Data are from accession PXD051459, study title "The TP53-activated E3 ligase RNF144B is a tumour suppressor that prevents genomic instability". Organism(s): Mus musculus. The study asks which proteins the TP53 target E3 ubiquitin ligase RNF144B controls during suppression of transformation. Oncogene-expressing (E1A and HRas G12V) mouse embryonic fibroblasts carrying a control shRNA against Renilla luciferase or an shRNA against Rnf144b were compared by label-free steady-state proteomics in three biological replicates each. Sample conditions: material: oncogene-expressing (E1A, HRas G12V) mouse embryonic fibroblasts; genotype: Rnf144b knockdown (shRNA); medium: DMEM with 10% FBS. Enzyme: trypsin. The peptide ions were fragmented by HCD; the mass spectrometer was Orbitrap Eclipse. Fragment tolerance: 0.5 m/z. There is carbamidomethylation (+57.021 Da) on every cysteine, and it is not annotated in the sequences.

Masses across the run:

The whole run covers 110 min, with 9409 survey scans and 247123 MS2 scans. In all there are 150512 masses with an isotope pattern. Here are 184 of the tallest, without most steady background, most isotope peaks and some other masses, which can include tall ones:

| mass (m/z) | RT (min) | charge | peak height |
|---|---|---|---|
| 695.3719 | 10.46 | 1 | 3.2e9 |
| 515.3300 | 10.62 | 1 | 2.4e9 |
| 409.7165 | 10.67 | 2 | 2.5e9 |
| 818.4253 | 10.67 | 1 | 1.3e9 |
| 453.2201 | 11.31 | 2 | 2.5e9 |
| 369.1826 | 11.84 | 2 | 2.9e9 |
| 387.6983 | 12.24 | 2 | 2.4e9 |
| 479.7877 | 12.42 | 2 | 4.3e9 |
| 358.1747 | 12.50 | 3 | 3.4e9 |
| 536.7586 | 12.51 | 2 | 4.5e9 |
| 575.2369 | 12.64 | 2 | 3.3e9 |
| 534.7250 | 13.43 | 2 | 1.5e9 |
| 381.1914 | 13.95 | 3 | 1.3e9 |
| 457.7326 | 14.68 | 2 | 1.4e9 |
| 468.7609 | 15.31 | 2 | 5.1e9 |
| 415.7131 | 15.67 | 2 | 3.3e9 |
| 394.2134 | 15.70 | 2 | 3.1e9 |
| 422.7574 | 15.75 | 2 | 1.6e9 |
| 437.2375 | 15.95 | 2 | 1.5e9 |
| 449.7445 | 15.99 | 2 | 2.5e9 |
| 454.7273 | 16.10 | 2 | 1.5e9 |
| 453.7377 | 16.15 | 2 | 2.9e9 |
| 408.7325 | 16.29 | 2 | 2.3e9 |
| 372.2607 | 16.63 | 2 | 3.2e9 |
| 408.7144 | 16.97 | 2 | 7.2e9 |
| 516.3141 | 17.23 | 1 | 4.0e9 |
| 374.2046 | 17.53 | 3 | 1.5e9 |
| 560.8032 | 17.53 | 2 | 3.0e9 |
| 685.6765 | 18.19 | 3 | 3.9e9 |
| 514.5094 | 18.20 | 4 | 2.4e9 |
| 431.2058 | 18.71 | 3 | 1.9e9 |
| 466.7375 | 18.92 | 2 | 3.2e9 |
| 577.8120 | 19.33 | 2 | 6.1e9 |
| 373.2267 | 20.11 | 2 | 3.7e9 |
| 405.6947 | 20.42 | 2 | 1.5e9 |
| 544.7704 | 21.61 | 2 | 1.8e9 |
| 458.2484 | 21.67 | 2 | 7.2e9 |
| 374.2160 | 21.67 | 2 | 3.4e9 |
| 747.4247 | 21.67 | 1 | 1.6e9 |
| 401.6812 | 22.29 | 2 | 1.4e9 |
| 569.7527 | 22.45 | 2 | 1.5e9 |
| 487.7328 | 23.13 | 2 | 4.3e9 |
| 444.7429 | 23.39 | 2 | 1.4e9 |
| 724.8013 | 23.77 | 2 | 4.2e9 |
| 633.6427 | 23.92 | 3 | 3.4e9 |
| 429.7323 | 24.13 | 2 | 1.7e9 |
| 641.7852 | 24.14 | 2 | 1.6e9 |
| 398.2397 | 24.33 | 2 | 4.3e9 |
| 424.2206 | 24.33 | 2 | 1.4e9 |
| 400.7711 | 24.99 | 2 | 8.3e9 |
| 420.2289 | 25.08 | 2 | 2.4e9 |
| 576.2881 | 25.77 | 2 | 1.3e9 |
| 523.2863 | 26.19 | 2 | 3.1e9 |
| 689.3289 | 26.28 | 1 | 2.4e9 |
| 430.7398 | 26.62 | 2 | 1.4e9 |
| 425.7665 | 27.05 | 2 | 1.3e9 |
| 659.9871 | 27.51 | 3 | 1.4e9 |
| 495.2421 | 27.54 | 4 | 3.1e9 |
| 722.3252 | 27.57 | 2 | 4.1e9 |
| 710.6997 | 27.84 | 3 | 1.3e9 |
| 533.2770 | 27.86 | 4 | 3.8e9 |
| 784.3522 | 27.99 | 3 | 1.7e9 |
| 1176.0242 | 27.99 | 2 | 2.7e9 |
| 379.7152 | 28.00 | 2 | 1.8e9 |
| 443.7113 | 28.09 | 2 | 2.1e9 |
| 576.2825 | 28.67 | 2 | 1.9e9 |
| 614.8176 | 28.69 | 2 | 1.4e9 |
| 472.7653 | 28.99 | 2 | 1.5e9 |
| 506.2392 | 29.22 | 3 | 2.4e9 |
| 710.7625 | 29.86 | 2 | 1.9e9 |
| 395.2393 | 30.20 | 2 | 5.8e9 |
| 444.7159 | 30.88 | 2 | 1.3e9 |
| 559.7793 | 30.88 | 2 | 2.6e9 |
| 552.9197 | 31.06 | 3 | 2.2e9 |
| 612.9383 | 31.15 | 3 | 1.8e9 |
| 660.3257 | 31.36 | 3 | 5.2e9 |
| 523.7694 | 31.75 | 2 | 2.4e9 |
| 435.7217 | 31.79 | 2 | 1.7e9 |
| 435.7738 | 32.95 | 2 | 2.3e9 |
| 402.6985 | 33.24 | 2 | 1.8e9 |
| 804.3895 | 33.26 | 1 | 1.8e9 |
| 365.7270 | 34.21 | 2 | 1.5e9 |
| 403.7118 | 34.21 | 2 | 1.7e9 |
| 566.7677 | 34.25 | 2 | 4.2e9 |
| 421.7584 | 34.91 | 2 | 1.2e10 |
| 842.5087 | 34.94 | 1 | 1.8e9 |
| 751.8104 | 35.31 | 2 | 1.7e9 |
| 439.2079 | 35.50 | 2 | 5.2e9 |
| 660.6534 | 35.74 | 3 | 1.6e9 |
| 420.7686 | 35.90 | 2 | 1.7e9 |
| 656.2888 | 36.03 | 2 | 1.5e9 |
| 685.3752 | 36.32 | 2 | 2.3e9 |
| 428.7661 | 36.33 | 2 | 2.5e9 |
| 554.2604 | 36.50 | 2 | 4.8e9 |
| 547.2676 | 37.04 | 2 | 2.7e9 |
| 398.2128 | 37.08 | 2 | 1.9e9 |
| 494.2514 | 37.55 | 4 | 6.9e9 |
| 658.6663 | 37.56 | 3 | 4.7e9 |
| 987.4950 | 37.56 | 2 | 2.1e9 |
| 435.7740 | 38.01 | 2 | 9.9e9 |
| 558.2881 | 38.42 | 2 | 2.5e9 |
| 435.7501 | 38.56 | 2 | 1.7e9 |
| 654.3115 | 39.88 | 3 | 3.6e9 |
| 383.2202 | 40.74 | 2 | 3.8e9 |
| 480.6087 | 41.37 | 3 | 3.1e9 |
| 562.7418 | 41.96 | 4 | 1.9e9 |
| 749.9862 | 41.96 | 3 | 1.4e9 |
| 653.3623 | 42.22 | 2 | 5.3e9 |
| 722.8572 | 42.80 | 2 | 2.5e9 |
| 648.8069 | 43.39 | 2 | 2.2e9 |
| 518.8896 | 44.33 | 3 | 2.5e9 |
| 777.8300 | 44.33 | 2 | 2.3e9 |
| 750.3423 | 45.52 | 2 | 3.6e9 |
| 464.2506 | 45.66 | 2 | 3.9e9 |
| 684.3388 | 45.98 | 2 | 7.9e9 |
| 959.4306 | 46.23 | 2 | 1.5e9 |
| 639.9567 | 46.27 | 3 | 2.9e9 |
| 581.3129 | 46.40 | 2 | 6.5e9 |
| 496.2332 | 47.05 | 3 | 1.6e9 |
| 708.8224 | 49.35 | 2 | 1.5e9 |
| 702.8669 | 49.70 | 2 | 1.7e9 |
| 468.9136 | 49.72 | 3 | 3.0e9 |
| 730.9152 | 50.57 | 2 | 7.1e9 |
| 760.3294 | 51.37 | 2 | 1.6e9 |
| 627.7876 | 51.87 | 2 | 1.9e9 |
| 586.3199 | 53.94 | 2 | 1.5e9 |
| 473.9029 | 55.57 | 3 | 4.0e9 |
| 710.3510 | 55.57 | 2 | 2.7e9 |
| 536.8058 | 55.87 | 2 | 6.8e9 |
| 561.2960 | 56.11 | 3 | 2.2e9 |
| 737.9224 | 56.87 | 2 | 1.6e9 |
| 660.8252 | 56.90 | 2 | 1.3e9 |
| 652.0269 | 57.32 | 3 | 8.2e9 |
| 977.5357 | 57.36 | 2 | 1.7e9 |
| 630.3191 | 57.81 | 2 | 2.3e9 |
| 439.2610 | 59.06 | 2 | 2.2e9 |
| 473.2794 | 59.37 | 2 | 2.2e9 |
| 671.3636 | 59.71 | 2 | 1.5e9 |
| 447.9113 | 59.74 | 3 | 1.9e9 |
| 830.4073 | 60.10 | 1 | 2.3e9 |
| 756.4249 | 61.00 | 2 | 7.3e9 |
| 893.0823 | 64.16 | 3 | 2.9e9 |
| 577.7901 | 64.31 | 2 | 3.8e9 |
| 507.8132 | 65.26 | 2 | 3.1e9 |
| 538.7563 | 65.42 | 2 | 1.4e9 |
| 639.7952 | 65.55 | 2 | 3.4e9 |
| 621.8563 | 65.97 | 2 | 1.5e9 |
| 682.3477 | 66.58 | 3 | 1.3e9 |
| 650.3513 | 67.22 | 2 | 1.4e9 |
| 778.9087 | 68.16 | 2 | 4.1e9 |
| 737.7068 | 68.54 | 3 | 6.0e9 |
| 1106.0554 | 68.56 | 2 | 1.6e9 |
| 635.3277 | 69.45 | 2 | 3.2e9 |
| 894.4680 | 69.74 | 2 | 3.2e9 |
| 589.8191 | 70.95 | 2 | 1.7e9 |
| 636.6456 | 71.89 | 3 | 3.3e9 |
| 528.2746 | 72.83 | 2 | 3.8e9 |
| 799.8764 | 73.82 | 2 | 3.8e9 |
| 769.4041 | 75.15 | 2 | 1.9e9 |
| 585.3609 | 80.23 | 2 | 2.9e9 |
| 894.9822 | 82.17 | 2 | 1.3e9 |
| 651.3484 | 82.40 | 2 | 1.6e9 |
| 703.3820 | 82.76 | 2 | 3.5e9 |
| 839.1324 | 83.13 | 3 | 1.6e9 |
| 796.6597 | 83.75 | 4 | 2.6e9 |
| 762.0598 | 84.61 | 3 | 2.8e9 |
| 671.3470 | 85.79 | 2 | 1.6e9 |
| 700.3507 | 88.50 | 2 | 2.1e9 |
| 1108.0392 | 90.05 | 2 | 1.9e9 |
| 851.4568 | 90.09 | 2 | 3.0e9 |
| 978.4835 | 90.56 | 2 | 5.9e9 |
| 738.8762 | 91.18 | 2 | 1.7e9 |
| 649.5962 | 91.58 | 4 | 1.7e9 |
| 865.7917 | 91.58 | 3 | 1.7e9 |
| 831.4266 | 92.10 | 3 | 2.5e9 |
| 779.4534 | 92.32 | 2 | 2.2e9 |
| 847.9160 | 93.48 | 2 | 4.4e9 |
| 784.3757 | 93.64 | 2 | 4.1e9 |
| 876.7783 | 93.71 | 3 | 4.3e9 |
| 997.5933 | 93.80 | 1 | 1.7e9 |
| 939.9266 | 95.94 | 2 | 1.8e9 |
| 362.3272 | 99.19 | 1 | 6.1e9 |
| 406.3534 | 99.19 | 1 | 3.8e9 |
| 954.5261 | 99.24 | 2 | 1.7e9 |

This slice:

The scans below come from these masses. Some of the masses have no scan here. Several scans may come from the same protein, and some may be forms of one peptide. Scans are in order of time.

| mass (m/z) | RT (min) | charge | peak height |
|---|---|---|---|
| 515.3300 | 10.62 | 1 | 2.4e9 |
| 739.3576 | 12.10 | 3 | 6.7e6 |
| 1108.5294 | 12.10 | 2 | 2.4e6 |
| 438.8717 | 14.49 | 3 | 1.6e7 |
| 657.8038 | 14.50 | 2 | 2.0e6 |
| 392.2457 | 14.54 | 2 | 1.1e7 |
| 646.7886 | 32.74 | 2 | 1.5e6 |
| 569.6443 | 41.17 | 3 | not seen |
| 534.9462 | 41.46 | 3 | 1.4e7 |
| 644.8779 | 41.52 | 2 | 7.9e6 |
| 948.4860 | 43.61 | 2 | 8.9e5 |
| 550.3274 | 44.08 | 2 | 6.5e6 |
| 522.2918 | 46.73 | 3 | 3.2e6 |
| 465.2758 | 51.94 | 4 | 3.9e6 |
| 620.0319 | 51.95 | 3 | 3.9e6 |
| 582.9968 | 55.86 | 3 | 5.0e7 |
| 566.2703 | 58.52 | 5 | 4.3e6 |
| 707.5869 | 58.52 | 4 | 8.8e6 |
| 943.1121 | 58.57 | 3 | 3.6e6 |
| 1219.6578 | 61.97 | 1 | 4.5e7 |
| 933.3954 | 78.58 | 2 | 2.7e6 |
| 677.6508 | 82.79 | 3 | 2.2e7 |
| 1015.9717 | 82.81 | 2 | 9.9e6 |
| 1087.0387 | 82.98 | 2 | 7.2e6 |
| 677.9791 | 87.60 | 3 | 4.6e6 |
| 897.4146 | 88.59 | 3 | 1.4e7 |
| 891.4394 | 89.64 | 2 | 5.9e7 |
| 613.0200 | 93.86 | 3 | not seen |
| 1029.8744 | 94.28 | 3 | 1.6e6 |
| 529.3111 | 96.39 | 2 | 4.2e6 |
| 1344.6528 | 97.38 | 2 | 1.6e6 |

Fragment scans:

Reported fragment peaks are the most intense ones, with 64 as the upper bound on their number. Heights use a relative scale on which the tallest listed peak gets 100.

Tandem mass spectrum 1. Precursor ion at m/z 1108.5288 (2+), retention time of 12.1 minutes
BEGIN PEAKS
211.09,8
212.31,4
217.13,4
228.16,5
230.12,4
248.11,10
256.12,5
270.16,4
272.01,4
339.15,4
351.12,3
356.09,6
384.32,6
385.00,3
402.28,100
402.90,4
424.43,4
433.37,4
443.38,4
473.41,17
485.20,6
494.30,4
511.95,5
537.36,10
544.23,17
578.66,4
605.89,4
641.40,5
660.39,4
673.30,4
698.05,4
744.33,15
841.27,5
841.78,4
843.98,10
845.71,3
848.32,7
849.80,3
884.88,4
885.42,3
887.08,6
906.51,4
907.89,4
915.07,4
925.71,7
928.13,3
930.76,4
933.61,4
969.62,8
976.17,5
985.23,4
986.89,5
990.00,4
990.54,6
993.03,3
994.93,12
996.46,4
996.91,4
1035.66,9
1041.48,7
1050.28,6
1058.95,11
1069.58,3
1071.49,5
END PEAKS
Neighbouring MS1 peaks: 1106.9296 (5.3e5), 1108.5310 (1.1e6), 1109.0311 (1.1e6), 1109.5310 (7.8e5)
Interpreted peaks:
| m/z | ion |
|---|---|
| 402.28 | y4 |
| 473.41 | y5 |
| 544.23 | y6 |
| 744.33 | y8 |
| 994.93 | y20^2 |
| 1058.95 | y21^2 |
| 843.98 | y17^2 |
| 248.11 | y2 |
| 1035.66 | b21^2 |
| 211.09 | b2-NH3 |
| 969.62 | y10 |
| 356.09 | b3 |
| 228.16 | b2 |
| 230.12 | y2-H2O |
| 339.15 | b3-NH3 |
| 673.30 | y7 |
Sequences that fit:
#1 VQQSSESSGNSRPQAEAAPGTK: 0.99

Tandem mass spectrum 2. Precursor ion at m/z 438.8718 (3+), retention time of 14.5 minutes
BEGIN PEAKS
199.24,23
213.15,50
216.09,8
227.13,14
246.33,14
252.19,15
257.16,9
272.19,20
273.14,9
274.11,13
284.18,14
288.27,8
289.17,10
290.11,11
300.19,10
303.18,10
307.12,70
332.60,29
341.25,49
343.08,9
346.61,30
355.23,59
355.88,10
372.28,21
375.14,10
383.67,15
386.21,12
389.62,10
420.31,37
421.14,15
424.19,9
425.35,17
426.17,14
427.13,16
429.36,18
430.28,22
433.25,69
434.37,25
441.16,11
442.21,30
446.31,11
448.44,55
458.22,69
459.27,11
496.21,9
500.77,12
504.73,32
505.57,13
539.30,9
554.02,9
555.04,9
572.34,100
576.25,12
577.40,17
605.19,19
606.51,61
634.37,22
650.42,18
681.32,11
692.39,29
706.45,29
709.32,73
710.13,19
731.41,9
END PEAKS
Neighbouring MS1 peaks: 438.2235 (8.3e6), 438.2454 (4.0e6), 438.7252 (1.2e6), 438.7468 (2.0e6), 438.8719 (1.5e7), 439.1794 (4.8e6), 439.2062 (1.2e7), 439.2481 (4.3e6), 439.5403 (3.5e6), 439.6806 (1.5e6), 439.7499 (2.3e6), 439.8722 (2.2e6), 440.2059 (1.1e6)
Interpreted peaks:
| m/z | ion |
|---|---|
| 572.34 | b5 |
| 709.32 | b6 |
| 307.12 | y2 |
| 433.25 | precursor-H2O^3 |
| 458.22 | b4 |
| 606.51 | y4 |
| 355.23 | b6^2 |
| 448.44 | b7^2 |
| 420.31 | y3 |
| 504.73 | b8^2 |
| 372.28 | y5^2 |
| 710.13 | b6+i |
| 429.36 | y6^2 |
| 459.27 | b4+i |
| 290.11 | y2-NH3 |
| 289.17 | y2-H2O |
Sequences that fit:
#1 RGEDNHWICK: 0.99

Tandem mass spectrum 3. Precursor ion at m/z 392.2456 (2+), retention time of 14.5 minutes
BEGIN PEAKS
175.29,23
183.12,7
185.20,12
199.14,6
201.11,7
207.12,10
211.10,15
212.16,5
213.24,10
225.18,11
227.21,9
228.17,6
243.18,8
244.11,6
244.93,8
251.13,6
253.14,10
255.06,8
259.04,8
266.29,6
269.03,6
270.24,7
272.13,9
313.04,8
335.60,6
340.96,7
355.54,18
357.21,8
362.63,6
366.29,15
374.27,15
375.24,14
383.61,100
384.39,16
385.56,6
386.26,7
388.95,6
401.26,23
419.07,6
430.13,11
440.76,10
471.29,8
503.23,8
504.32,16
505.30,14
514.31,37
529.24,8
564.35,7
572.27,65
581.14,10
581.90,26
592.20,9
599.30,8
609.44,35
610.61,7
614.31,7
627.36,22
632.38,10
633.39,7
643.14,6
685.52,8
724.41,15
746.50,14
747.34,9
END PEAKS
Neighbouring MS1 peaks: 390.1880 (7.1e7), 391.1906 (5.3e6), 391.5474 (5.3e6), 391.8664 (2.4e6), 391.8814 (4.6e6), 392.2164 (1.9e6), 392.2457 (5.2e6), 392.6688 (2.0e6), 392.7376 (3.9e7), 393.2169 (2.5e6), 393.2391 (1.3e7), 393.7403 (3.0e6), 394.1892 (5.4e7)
Interpreted peaks:
| m/z | ion |
|---|---|
| 383.61 | precursor-H2O^2 |
| 609.44 | b6 |
| 175.29 | y1 |
| 366.29 | b4-H2O |
| 185.20 | b2 |
| 272.13 | y2 |
| 599.30 | y5 |
| 471.29 | y4 |
| 610.61 | b6+i |
Sequences that fit:
#1 LAKAQPR: 0.98

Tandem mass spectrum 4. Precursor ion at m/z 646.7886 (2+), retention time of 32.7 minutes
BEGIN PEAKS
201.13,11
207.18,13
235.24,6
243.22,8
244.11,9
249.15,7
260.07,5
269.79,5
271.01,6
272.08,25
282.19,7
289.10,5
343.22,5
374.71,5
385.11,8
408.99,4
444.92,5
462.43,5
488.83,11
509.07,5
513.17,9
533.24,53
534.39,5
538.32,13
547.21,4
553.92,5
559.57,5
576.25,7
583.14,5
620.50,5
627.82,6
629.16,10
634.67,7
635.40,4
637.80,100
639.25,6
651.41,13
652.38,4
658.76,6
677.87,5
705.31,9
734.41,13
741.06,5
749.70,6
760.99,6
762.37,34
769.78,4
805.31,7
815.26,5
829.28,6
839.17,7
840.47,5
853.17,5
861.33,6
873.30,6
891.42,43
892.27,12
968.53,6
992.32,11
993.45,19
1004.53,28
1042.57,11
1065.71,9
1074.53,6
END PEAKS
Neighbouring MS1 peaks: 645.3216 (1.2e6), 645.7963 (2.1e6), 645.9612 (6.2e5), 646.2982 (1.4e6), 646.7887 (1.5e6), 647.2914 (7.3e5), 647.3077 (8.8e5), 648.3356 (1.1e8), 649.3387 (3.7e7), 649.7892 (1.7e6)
Interpreted peaks:
| m/z | ion |
|---|---|
| 637.80 | precursor-H2O^2 |
| 891.42 | y7 |
| 762.37 | y6 |
| 1004.53 | y8 |
| 272.08 | b2-NH3 |
| 892.27 | y7+i |
| 513.17 | b4-H2O |
| 705.31 | y5 |
| 385.11 | b3-NH3 |
| 576.25 | y4 |
| 873.30 | y7-H2O |
| 271.01 | b2-H2O |
| 289.10 | b2 |
| 462.43 | y3 |
| 343.22 | y2-H2O |
Sequences that fit:
#1 QCIEGENTWR: 0.99

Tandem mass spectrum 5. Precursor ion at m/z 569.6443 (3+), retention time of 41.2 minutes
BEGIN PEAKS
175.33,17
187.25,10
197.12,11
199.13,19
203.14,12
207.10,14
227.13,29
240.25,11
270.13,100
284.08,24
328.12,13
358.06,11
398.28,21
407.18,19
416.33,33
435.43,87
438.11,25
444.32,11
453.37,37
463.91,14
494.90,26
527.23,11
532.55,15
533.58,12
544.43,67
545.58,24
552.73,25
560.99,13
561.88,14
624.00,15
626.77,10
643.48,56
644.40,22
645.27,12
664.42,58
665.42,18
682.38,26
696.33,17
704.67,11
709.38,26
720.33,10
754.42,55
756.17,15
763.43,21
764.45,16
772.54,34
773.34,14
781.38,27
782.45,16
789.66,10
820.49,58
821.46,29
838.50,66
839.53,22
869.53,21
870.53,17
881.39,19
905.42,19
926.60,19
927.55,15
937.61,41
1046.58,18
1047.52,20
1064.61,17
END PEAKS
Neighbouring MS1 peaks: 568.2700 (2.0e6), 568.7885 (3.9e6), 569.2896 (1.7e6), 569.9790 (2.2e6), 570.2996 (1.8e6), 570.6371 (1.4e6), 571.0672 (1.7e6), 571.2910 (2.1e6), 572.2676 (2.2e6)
Interpreted peaks:
| m/z | ion |
|---|---|
| 435.43 | y7^2 |
| 544.43 | y4 |
| 838.50 | b8 |
| 820.49 | b8-H2O |
| 664.42 | b6-H2O |
| 643.48 | y5 |
| 754.42 | y13^2 |
| 772.54 | y6 |
| 416.33 | y3 |
| 821.46 | b8-H2O+i |
| 682.38 | b6 |
| 545.58 | y4+i |
| 839.53 | b8+i |
| 644.40 | y5+i |
| 763.43 | b7-H2O |
| 869.53 | y7 |
| 398.28 | y3-H2O |
| 926.60 | y8 |
| 1046.58 | b10-H2O |
| 1064.61 | b10 |
| 927.55 | y8+i |
| 463.91 | y8^2 |
| 704.67 | y12^2 |
| 789.66 | y14^2 |
Sequences that fit:
#1 EAVRPEVGPEVQQLR: 0.99

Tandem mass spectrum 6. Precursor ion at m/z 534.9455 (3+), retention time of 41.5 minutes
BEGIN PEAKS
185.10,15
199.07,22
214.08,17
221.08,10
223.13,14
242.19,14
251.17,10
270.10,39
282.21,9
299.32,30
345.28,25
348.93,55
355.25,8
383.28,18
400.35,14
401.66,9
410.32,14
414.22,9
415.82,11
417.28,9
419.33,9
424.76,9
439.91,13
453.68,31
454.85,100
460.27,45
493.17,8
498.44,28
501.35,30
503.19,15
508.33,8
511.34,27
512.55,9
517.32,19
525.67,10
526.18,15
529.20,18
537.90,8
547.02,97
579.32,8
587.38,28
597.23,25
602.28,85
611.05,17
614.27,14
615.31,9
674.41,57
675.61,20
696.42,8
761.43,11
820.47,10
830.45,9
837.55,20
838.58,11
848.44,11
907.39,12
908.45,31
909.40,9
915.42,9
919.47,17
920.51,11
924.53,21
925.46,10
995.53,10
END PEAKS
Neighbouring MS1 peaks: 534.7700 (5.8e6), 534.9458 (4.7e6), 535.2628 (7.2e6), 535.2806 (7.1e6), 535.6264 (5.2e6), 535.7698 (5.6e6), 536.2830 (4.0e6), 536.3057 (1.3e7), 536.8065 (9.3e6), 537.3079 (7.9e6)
Interpreted peaks:
| m/z | ion |
|---|---|
| 454.85 | y8^2 |
| 547.02 | y10^2 |
| 460.27 | y4 |
| 270.10 | b3 |
| 908.45 | y8 |
| 299.32 | y5^2 |
| 501.35 | y14^3 |
| 498.44 | y9^2 |
| 511.34 | b5 |
| 597.23 | y5 |
| 345.28 | y3 |
| 199.07 | b2 |
| 383.28 | b4 |
| 529.20 | precursor-H2O^3 |
| 611.05 | y11^2 |
| 242.19 | a3 |
| 907.39 | b9 |
| 995.53 | y9 |
| 909.40 | y8+i |
| 696.42 | y6 |
| 355.25 | a4 |
| 579.32 | y5-H2O |
Sequences that fit:
#1 TPALQPSPDVHN(+0.98)GLR: 0.98

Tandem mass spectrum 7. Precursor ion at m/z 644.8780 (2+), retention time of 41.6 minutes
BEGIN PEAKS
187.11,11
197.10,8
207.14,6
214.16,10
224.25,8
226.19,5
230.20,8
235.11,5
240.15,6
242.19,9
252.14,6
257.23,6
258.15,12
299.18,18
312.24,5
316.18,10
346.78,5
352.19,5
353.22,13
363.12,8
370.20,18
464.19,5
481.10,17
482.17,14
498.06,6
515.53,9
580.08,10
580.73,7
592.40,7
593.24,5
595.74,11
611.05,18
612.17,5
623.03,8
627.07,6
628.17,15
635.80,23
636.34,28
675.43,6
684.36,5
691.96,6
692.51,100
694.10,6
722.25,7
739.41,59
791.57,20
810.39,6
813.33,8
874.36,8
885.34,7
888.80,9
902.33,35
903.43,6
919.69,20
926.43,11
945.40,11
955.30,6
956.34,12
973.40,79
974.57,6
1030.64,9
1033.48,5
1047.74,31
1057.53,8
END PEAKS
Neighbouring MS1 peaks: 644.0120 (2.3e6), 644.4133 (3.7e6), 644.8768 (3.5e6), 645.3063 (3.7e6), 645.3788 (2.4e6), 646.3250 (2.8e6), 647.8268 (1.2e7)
Interpreted peaks:
| m/z | ion |
|---|---|
| 692.51 | y6 |
| 1047.74 | y9 |
| 635.80 | precursor-H2O^2 |
| 919.69 | y8 |
| 791.57 | y7 |
| 370.20 | b3 |
| 353.22 | b3-NH3 |
| 214.16 | a2 |
| 1030.64 | y9-NH3 |
| 242.19 | b2 |
| 224.25 | b2-H2O |
| 675.43 | y6-NH3 |
| 346.78 | y6^2 |
| 312.24 | y2 |
Sequences that fit:
#1 QLQQVPGLLHR: 0.98

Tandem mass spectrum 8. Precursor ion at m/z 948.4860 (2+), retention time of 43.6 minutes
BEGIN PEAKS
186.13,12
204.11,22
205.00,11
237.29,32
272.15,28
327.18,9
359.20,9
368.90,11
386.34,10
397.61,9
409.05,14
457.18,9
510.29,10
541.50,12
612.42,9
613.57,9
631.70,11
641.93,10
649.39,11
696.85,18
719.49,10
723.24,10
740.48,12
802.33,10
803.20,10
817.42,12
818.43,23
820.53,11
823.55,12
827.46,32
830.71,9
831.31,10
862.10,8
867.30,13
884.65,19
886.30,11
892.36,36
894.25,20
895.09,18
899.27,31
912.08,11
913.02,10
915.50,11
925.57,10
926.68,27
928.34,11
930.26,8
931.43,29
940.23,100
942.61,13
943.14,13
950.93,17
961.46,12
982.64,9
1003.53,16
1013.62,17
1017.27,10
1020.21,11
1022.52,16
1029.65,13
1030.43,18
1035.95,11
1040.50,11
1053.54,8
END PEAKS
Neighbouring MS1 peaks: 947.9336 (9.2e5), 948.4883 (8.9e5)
Interpreted peaks:
| m/z | ion |
|---|---|
| 237.29 | b2 |
| 899.27 | y15^2 |
| 272.15 | y2 |
| 409.05 | y3 |
| 1029.65 | y9 |
| 867.30 | b7 |
| 817.42 | y7 |
| 510.29 | y4 |
Sequences that fit:
#1 VHCDVQQVLGHLTHPR: 0.99

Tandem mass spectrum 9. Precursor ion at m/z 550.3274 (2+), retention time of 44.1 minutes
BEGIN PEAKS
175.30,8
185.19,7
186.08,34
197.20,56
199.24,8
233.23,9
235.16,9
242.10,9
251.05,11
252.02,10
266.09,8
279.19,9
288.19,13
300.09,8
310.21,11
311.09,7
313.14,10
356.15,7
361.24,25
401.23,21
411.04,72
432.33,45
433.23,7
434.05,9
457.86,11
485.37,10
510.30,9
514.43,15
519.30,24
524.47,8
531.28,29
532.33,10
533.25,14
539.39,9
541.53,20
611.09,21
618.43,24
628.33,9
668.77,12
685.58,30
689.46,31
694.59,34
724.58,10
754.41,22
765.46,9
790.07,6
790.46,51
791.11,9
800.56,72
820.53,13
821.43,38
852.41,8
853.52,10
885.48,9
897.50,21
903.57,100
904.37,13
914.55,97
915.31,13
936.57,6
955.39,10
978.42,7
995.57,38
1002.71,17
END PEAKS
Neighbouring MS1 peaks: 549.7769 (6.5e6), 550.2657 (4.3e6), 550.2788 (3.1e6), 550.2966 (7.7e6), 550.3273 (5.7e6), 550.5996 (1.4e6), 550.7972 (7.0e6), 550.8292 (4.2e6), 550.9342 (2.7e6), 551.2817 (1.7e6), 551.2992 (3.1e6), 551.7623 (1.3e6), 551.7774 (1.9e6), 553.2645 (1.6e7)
Interpreted peaks:
| m/z | ion |
|---|---|
| 903.57 | y9 |
| 197.20 | b2 |
| 790.46 | y8 |
| 432.33 | y4 |
| 689.46 | y7 |
| 519.30 | y5 |
| 618.43 | y6 |
| 541.53 | precursor-H2O^2 |
| 1002.71 | y10 |
| 904.37 | y9+i |
| 310.21 | b3 |
| 175.30 | y1 |
| 433.23 | y4+i |
Sequences that fit:
#1 PVLTAVSGVTR: 0.99

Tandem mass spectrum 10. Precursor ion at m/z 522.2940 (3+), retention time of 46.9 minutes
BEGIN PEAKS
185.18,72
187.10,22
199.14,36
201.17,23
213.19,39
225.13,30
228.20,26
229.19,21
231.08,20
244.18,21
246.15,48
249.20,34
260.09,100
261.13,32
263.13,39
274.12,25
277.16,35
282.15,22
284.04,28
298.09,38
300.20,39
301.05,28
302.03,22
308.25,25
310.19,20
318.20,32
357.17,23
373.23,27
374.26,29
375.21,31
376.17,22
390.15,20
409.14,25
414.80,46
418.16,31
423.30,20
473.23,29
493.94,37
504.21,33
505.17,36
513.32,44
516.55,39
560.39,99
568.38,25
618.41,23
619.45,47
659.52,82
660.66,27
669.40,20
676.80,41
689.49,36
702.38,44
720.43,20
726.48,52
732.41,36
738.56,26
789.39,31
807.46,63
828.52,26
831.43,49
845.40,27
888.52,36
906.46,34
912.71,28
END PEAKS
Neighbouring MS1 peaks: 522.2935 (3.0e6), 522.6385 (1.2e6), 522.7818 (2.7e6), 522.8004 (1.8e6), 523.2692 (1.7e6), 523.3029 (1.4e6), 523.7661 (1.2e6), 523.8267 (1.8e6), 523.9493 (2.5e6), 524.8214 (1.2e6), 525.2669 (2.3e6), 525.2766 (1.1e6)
Interpreted peaks:
| m/z | ion |
|---|---|
| 560.39 | y5 |
| 659.52 | y6 |
| 185.18 | a2 |
| 807.46 | b8 |
| 726.48 | y14^2 |
| 676.80 | y13^2 |
| 213.19 | b2 |
| 300.20 | b3 |
| 906.46 | b9 |
| 473.23 | y4 |
| 374.26 | y3 |
| 660.66 | y6+i |
| 845.40 | y8 |
| 828.52 | y8-NH3 |
| 282.15 | b3-H2O |
| 244.18 | y2-NH3 |
| 423.30 | y8^2 |
| 720.43 | b7 |
Sequences that fit:
#1 IVSHPADSVVSVLNK: 0.99

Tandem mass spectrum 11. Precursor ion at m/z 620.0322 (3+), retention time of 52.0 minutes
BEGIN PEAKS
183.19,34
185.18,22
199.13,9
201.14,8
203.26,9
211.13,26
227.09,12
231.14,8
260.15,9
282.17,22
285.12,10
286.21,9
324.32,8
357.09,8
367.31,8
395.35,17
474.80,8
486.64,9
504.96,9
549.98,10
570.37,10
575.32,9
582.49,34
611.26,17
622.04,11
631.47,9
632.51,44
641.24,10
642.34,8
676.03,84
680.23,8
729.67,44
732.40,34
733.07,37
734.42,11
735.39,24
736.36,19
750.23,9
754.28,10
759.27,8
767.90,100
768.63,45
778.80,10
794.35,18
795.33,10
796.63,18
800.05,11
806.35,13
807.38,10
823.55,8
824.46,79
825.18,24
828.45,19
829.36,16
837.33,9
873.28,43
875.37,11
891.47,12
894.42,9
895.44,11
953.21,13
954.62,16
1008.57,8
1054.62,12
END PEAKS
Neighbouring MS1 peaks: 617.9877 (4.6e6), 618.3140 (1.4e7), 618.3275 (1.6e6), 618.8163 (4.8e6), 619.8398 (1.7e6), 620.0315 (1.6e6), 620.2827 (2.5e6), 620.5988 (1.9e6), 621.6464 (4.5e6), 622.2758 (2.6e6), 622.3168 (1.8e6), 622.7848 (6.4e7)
Interpreted peaks:
| m/z | ion |
|---|---|
| 767.90 | y14^2 |
| 676.03 | y12^2 |
| 824.46 | y15^2 |
| 632.51 | y11^2 |
| 873.28 | y16^2 |
| 582.49 | y16^3 |
| 732.40 | y13^2 |
| 183.19 | a2 |
| 211.13 | b2 |
| 395.35 | b4 |
| 324.32 | b3 |
Sequences that fit:
#1 LPLAISPVARPQGHVFR: 0.99

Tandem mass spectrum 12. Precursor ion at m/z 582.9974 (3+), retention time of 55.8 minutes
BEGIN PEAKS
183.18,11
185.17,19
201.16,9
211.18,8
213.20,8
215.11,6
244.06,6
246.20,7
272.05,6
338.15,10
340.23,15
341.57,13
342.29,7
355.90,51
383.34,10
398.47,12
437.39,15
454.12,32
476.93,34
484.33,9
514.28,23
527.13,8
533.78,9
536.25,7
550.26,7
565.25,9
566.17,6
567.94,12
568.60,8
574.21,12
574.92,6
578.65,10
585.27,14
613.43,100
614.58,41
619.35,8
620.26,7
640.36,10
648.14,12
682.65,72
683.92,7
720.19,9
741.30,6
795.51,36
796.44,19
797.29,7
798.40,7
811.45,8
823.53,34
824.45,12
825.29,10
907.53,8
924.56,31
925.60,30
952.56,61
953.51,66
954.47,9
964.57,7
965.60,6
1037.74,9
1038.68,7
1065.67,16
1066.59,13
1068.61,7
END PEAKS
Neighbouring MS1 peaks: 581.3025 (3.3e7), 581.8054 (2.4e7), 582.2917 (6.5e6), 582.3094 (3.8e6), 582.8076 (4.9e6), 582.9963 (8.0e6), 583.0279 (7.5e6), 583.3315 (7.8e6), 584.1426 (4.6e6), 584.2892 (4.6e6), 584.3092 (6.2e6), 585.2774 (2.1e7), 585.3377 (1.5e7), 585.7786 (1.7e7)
Interpreted peaks:
| m/z | ion |
|---|---|
| 613.43 | b5 |
| 952.56 | b8 |
| 355.90 | b6^2 |
| 614.58 | b5+i |
| 795.51 | y7 |
| 476.93 | b8^2 |
| 823.53 | b7 |
| 924.56 | y8 |
| 514.28 | b4 |
| 796.44 | y7+i |
| 1065.67 | b9 |
| 437.39 | y4-NH3 |
| 1066.59 | b9+i |
| 398.47 | y7^2 |
| 567.94 | y10^2 |
| 383.34 | y3 |
| 1037.74 | y9 |
| 907.53 | y8-NH3 |
| 246.20 | y2 |
| 1038.68 | y9+i |
Sequences that fit:
#1 VREEVPLELVEAHVK: 0.99

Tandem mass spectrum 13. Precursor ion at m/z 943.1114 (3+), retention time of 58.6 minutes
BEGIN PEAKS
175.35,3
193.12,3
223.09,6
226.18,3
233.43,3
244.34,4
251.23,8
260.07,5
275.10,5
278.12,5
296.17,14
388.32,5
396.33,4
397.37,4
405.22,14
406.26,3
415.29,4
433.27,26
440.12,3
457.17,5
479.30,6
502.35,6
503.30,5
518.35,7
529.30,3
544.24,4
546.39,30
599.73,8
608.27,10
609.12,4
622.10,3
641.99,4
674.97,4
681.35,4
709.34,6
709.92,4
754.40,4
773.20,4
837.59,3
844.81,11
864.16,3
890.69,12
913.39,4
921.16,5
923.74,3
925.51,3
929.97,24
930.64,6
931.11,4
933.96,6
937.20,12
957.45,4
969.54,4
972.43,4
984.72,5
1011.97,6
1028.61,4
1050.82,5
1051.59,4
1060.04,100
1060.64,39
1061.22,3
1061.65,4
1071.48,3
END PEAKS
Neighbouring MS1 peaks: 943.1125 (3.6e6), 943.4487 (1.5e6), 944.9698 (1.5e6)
Interpreted peaks:
| m/z | ion |
|---|---|
| 1060.04 | y17^2 |
| 546.39 | b5 |
| 433.27 | b4 |
| 929.97 | y15^2 |
| 296.17 | b3 |
| 405.22 | y3 |
| 937.20 | precursor-H2O^3 |
| 890.69 | y21^3 |
| 844.81 | y20^3 |
| 608.27 | y9^2 |
| 709.34 | b6 |
| 502.35 | y4 |
| 969.54 | b8 |
| 406.26 | y3+i |
Sequences that fit:
#1 ASHHIYPYPSSQEDEEWLRPVMR: 0.99

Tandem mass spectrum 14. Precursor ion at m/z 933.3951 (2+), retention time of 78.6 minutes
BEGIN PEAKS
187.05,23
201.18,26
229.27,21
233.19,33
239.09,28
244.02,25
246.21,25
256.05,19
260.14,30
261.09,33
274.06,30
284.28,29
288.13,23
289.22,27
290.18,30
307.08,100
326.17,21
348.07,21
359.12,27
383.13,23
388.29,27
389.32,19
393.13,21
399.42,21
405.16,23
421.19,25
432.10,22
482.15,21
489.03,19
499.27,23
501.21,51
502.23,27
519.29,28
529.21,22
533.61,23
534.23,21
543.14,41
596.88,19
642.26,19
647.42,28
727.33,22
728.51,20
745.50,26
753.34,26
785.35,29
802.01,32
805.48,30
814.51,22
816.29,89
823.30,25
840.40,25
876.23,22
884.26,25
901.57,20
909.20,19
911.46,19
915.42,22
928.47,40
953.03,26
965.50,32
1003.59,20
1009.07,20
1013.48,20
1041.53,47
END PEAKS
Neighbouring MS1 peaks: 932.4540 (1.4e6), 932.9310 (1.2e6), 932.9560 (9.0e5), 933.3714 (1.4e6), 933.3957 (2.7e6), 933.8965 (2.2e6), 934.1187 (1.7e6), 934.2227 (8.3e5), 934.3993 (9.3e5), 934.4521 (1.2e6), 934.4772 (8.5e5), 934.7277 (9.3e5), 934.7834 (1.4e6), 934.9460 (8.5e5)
Interpreted peaks:
| m/z | ion |
|---|---|
| 307.08 | y2 |
| 501.21 | b5-H2O |
| 965.50 | y8 |
| 290.18 | a3 |
| 805.48 | y7 |
| 785.35 | b8-NH3 |
| 647.42 | y5 |
| 519.29 | b5 |
| 289.22 | y2-H2O |
| 187.05 | b2 |
| 405.16 | b4 |
| 534.23 | y4 |
| 901.57 | b9 |
Sequences that fit:
#1 GEMSNPGEVCSALNLCQ: 0.99

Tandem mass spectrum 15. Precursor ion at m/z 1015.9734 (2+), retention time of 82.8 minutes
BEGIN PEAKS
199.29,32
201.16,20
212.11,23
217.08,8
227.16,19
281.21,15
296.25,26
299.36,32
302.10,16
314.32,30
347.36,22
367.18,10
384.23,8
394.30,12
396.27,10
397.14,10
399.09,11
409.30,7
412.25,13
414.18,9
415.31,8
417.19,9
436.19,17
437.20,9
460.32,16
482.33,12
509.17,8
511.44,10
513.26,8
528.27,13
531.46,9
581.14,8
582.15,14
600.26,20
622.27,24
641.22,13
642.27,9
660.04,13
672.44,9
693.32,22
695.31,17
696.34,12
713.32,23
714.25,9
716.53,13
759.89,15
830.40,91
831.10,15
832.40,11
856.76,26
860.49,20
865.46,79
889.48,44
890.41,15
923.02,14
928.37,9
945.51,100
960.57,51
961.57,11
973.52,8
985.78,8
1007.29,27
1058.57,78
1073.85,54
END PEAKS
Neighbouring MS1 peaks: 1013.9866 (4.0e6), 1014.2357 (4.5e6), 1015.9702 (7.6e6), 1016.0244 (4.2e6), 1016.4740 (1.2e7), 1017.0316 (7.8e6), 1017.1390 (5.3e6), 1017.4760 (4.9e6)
Interpreted peaks:
| m/z | ion |
|---|---|
| 945.51 | y7 |
| 830.40 | y6 |
| 865.46 | y14^2 |
| 1058.57 | y8 |
| 622.27 | y4 |
| 713.32 | b7 |
| 693.32 | y5 |
| 860.49 | b8 |
| 600.26 | b6 |
| 436.19 | y3 |
| 695.31 | b7-H2O |
| 302.10 | b3 |
| 759.89 | y12^2 |
| 923.02 | y15^2 |
| 582.15 | b6-H2O |
| 716.53 | y11^2 |
| 660.04 | y10^2 |
| 832.40 | a8 |
| 399.09 | b4 |
| 714.25 | b7+i |
| 928.37 | y7-NH3 |
| 513.26 | b5 |
| 973.52 | b9 |
Sequences that fit:
#1 ADDPNSIFLIDHAWTCR: 0.99

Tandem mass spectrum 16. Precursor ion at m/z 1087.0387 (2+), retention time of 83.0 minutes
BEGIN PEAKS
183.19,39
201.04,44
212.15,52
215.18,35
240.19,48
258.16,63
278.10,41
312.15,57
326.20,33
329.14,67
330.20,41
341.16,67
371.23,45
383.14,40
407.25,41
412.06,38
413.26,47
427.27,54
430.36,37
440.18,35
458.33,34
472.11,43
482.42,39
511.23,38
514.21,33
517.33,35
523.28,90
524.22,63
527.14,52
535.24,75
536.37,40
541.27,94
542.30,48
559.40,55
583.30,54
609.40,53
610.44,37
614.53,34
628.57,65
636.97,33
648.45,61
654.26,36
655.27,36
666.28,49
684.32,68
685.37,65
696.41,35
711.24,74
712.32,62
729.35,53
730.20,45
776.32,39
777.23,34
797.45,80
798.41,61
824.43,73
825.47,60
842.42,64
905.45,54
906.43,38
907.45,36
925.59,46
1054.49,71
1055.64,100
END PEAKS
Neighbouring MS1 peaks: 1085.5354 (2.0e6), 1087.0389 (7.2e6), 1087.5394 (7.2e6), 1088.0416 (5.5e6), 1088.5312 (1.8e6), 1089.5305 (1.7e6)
Interpreted peaks:
| m/z | ion |
|---|---|
| 541.27 | b5-H2O |
| 535.24 | y4 |
| 824.43 | b8-H2O |
| 842.42 | b8 |
| 648.45 | y5 |
| 312.15 | b3-H2O |
| 905.45 | y7 |
| 729.35 | b7 |
| 201.04 | b2 |
| 407.25 | y3 |
| 278.10 | y2 |
| 776.32 | y6 |
| 906.43 | y7+i |
| 440.18 | b4-H2O |
| 458.33 | b4 |
Sequences that fit:
#1 EAEQTLGLPITDEQIQEMK: 0.99

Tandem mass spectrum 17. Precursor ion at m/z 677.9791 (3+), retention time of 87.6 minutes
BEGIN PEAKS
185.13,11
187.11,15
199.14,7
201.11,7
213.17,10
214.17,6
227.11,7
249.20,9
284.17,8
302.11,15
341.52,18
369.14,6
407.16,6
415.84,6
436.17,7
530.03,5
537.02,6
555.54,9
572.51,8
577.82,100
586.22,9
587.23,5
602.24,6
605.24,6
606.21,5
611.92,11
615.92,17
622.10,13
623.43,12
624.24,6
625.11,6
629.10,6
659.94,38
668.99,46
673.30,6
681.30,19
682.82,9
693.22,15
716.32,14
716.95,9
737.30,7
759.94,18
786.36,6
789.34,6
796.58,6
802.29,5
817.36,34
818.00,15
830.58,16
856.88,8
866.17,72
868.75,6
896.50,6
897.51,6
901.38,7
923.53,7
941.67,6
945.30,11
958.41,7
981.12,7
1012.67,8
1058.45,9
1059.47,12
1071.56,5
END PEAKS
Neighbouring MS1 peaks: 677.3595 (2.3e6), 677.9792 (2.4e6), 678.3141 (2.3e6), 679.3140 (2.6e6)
Against scan 15, the neutral mass is about 0.98 Da heavier. The peaks in common include scan 15's y4, y5, y6, y7, y8, y10^2, y11^2 and y12^2.
Interpreted peaks:
| m/z | ion |
|---|---|
| 577.82 | y14^3 |
| 866.17 | y14^2 |
| 659.94 | y10^2 |
| 817.36 | y13^2 |
| 759.94 | y12^2 |
| 830.58 | y6 |
| 302.11 | b3 |
| 693.22 | y5 |
| 187.11 | b2 |
| 716.32 | y11^2 |
| 622.10 | y4 |
| 945.30 | y7 |
| 1058.45 | y8 |
| 586.22 | y9^2 |
| 284.17 | b3-H2O |
| 436.17 | y3 |
| 923.53 | y15^2 |
| 981.12 | y16^2 |
| 605.24 | y4-NH3 |
| 415.84 | y6^2 |
Sequences that fit:
#1 ADDPN(+0.98)SIFLIDHAWTCR: 0.98

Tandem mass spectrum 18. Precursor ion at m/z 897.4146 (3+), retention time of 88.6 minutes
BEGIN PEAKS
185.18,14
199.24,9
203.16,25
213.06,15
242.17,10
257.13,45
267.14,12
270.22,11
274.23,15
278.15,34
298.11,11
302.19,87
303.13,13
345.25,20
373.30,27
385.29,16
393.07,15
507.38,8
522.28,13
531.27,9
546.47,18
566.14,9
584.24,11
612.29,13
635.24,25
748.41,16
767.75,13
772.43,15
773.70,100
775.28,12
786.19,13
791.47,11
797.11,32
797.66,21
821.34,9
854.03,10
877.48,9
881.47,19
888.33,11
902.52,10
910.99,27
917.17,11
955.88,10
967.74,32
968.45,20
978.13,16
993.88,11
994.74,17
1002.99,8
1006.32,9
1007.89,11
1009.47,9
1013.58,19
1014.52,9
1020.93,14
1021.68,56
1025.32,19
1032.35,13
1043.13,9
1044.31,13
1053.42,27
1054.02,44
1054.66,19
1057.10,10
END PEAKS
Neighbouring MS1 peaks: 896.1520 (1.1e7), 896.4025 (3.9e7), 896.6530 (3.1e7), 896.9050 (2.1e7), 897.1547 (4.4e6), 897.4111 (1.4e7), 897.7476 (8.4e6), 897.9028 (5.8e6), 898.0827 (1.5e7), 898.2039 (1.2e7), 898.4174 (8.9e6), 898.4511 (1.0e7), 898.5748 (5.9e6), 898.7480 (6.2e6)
Interpreted peaks:
| m/z | ion |
|---|---|
| 773.70 | y21^3 |
| 302.19 | b3 |
| 278.15 | y2 |
| 967.74 | y17^2 |
| 797.11 | y22^3 |
| 1053.42 | y19^2 |
| 373.30 | b4 |
| 635.24 | y5 |
| 345.25 | a4 |
| 1025.32 | y18^2 |
| 1013.58 | y8 |
| 748.41 | y6 |
| 274.23 | a3 |
| 772.43 | y13^2 |
| 393.07 | y3 |
| 522.28 | y4 |
| 854.03 | y14^2 |
| 1014.52 | y8+i |
| 507.38 | y8^2 |
Sequences that fit:
#1 VAMAPDGN(+0.98)GGLYCALADHQILEDMK: 0.95

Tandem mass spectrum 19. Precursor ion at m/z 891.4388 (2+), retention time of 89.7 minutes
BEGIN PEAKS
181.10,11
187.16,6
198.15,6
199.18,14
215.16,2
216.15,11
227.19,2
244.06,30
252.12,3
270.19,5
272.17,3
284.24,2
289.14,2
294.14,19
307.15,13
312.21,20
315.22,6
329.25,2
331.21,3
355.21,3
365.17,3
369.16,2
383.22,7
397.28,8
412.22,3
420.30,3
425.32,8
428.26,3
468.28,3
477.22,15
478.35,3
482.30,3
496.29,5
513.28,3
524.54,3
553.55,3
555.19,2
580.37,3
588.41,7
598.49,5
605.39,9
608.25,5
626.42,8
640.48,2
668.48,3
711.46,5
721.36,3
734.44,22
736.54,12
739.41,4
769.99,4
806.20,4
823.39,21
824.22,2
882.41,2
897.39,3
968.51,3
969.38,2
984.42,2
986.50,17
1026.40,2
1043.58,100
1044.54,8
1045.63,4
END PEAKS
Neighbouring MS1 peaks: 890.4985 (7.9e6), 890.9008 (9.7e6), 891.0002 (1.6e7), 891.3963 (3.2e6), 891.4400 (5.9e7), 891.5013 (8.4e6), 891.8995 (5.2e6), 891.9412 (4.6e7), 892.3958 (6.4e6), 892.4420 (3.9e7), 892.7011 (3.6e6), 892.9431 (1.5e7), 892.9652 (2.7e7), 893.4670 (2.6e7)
Interpreted peaks:
| m/z | ion |
|---|---|
| 1043.58 | y9 |
| 244.06 | b2 |
| 734.44 | y13^2 |
| 823.39 | y7 |
| 986.50 | y8 |
| 477.22 | y4 |
| 307.15 | y2 |
| 736.54 | y6 |
| 216.15 | a2 |
| 605.39 | y5 |
| 1044.54 | y9+i |
| 626.42 | b6 |
| 588.41 | y5-NH3 |
| 315.22 | b3 |
| 711.46 | a7 |
| 608.25 | b6-H2O |
| 598.49 | a6 |
| 739.41 | b7 |
| 478.35 | y4+i |
| 420.30 | y3 |
| 412.22 | b4 |
| 721.36 | b7-H2O |
| 968.51 | y8-H2O |
| 513.28 | b5 |
| 824.22 | y7+i |
| 1026.40 | y9-NH3 |
| 289.14 | y2-H2O |
Sequences that fit:
#1 GWAPTLIGYSMQGLCK: 0.99

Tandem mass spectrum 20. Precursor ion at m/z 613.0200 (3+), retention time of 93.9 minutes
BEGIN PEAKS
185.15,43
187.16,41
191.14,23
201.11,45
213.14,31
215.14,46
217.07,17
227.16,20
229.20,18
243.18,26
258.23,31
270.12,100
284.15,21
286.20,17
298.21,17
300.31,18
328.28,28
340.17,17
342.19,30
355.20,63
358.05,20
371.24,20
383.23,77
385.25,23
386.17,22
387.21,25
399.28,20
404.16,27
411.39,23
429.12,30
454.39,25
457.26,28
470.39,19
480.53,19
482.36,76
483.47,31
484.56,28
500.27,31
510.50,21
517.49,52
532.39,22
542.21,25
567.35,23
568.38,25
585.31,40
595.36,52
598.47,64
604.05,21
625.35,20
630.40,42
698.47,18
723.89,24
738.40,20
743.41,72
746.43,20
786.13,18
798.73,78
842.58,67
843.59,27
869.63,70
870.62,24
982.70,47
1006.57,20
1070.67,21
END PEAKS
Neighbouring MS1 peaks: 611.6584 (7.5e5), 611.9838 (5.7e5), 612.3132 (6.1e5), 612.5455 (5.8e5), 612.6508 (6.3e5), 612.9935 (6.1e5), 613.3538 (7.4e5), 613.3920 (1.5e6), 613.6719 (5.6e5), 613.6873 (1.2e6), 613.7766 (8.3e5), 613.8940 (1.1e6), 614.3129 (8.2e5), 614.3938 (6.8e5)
Interpreted peaks:
| m/z | ion |
|---|---|
| 798.73 | y8 |
| 383.23 | y3 |
| 869.63 | y9 or y17^2 |
| 598.47 | y6 |
| 982.70 | y10 |
| 215.14 | b2 |
| 187.16 | a2 |
| 585.31 | y12^2 |
| 457.26 | b4 |
| 328.28 | b3 |
| 284.15 | y2 |
| 470.39 | y4 |
| 300.31 | a3 |
Sequences that fit:
#1 VDIEVLSVLASLGASVHK: 0.99

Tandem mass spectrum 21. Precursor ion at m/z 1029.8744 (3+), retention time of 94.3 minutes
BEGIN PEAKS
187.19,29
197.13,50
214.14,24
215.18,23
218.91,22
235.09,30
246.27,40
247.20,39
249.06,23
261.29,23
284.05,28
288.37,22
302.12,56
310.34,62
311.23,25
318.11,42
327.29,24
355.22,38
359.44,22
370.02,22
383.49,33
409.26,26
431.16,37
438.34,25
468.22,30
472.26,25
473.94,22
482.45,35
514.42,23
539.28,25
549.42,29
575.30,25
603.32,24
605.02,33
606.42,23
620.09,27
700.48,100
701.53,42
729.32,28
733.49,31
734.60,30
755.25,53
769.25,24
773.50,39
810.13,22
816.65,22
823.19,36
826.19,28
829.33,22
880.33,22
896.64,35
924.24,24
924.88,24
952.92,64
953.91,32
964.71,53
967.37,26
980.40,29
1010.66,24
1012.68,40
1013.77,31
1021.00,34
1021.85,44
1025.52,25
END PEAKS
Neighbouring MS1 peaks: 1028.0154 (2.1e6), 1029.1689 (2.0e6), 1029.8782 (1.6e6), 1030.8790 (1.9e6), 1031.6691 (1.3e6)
Interpreted peaks:
| m/z | ion |
|---|---|
| 700.48 | y6 |
| 952.92 | y18^2 |
| 302.12 | y5^2 |
| 701.53 | y6+i |
| 355.22 | b4 |
| 733.49 | b8-H2O |
| 468.22 | b5 |
| 549.42 | b6-H2O |
| 1010.66 | y29^3 |
| 603.32 | y5 |
| 924.24 | y17^2 |
| 829.33 | y7 |
| 288.37 | y2 |
Sequences that fit:
#1 GTPVLVALGDFLGGPLAPHPYQGEPPSMLR selected as M+1: 0.65
#2 GTPVLVALGDFLGGPLAPHPYQ(+0.98)GEPPSMLR: 0.20
The extra dalton could be deamidation or an isotope peak.

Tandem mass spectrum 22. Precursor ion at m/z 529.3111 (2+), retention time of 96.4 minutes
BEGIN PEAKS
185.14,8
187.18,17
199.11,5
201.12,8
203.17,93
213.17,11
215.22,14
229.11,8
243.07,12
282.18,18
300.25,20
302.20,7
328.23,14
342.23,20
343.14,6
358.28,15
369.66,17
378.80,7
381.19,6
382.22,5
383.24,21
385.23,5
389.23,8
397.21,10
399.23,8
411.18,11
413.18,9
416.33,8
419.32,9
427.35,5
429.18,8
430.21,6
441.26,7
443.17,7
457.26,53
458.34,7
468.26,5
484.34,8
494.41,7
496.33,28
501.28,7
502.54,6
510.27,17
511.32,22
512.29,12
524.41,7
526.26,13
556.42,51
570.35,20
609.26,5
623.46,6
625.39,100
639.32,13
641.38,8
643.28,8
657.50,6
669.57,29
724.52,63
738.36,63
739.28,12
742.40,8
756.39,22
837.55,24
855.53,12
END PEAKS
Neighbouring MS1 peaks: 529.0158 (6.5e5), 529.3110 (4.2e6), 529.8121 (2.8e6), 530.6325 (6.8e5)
Relative to scan 20, this peptide measures about 779.43 Da lighter. Shared peaks include scan 20's b2, b3 and b4. Shifted by that mass: scan 20's y10 to 203.17 (y2 here).
Interpreted peaks:
| m/z | ion |
|---|---|
| 203.17 | y2 |
| 738.36 | b7-H2O |
| 457.26 | b4 |
| 556.42 | b5 |
| 669.57 | b6 |
| 837.55 | b8-H2O |
| 756.39 | b7 |
| 300.25 | a3 |
| 187.18 | a2 |
| 215.22 | b2 |
| 328.23 | b3 |
| 739.28 | b7-H2O+i |
| 855.53 | b8 |
| 389.23 | y4 |
| 429.18 | a4 |
| 484.34 | y5-H2O |
| 185.14 | y2-H2O |
| 458.34 | b4+i |
| 302.20 | y3 |
| 502.54 | y5 |
Sequences that fit:
#1 VDIEVLSVLA: 0.99

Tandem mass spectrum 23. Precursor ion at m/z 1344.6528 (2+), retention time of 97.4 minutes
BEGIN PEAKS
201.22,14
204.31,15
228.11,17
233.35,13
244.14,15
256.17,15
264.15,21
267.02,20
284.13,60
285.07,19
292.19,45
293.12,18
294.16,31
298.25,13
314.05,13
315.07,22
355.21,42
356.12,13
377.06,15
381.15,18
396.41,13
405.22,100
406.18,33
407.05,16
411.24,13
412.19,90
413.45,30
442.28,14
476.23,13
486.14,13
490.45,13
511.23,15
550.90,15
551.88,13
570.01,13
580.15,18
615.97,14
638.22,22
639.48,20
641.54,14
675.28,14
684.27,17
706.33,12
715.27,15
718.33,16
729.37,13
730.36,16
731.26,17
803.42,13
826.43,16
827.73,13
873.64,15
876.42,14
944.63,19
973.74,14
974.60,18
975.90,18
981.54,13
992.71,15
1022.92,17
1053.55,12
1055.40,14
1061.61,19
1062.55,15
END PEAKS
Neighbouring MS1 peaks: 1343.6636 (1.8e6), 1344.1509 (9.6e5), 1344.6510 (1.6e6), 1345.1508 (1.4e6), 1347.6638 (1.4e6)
Interpreted peaks:
| m/z | ion |
|---|---|
| 405.22 | b3 |
| 412.19 | y4 |
| 292.19 | b2 |
| 406.18 | b3+i |
| 315.07 | y3 |
| 638.22 | y6 |
| 264.15 | a2 |
| 826.43 | y8 |
| 377.06 | a3 |
Sequences that fit:
#1 CMLLPWAPADMLDLSFSTPEPPAK selected as M+1: 0.30

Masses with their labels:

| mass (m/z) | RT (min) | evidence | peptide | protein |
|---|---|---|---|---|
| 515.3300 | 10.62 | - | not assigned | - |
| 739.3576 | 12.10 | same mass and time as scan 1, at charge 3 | VQQSSESSGNSRPQAEAAPGTK | Zc3h11a |
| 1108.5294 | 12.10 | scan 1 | VQQSSESSGNSRPQAEAAPGTK | Zc3h11a |
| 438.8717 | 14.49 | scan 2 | RGEDNHWICK | Ttll12 |
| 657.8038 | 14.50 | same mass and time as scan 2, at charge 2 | RGEDNHWICK | Ttll12 |
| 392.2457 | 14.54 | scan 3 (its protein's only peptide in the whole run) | LAKAQPR | Uncharacterized protein (Q9CQH6) (rests on one peptide) |
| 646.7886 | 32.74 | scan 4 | QCIEGENTWR | Hectd1 |
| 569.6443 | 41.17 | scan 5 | EAVRPEVGPEVQQLR | Klhl42 |
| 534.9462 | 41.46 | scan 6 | TPALQPSPDVHN(+0.98)GLR | Zc3h11a |
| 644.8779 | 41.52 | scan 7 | QLQQVPGLLHR | Ttll12 |
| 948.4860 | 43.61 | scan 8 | VHCDVQQVLGHLTHPR | Ttll12 |
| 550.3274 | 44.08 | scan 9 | PVLTAVSGVTR | Zc3h11a |
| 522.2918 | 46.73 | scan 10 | IVSHPADSVVSVLNK | Slc25a3 |
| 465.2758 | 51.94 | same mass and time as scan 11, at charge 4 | LPLAISPVARPQGHVFR | Ttll12 |
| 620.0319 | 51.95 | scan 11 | LPLAISPVARPQGHVFR | Ttll12 |
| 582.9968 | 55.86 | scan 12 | VREEVPLELVEAHVK | Smarcc1 |
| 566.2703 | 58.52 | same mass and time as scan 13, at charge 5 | ASHHIYPYPSSQEDEEWLRPVMR | Smarcc1 |
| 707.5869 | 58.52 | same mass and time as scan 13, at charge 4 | ASHHIYPYPSSQEDEEWLRPVMR | Smarcc1 |
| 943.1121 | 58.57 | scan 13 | ASHHIYPYPSSQEDEEWLRPVMR | Smarcc1 |
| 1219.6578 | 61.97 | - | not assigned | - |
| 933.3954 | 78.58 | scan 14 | GEMSNPGEVCSALNLCQ | Psap |
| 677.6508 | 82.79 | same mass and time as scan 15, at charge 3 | ADDPNSIFLIDHAWTCR | Ttll12 |
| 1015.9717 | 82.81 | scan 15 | ADDPNSIFLIDHAWTCR | Ttll12 |
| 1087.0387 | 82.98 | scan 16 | EAEQTLGLPITDEQIQEMK | Adsl |
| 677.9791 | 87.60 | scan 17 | ADDPN(+0.98)SIFLIDHAWTCR | Ttll12 |
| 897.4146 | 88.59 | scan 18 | VAMAPDGN(+0.98)GGLYCALADHQILEDMK | Uap1l1 |
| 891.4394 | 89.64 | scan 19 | GWAPTLIGYSMQGLCK | Slc25a3 |
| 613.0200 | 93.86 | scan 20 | VDIEVLSVLASLGASVHK | Adsl |
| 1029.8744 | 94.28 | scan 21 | GTPVLVALGDFLGGPLAPHPYQGEPPSMLR selected as M+1 (uncertain) | Klhl42 |
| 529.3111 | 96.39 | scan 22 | VDIEVLSVLA | Adsl |
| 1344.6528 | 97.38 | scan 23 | CMLLPWAPADMLDLSFSTPEPPAK selected as M+1 (only a guess) | Ttll12, if the peptide is right |

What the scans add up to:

- Scans 1, 6 and 9: 3 peptides of Zinc finger CCCH domain-containing protein 11A (Zc3h11a, Q6NZF1). These scans cover residues 179-193, 461-482 and 578-588 of its 792 residues.
- Scans 2, 7, 8, 11, 15 and 17: 5 peptides of Tubulin--tyrosine ligase-like protein 12 (Ttll12, Q3UDE2). These scans cover residues 106-122, 129-139, 285-317 and 405-414 of its 639 residues. Scan 23 may belong here too.
- Scans 5 and 21: 2 peptides of Kelch-like protein 42 (Klhl42, Q8BFQ9). These scans cover residues 40-54 and 180-209 of its 493 residues.
- Scans 10 and 19: 2 peptides of Solute carrier family 25 member 3 (Slc25a3, Q8VEM8). These scans cover residues 117-132 and 274-288 of its 357 residues.
- Scans 12 and 13: 2 peptides of SWI/SNF complex subunit SMARCC1 (Smarcc1, P97496). These scans cover residues 201-223 and 724-738 of its 1104 residues.
- Scans 16, 20 and 22: 3 peptides of Adenylosuccinate lyase (Adsl, P54822). These scans cover residues 48-66 and 247-264 of its 484 residues.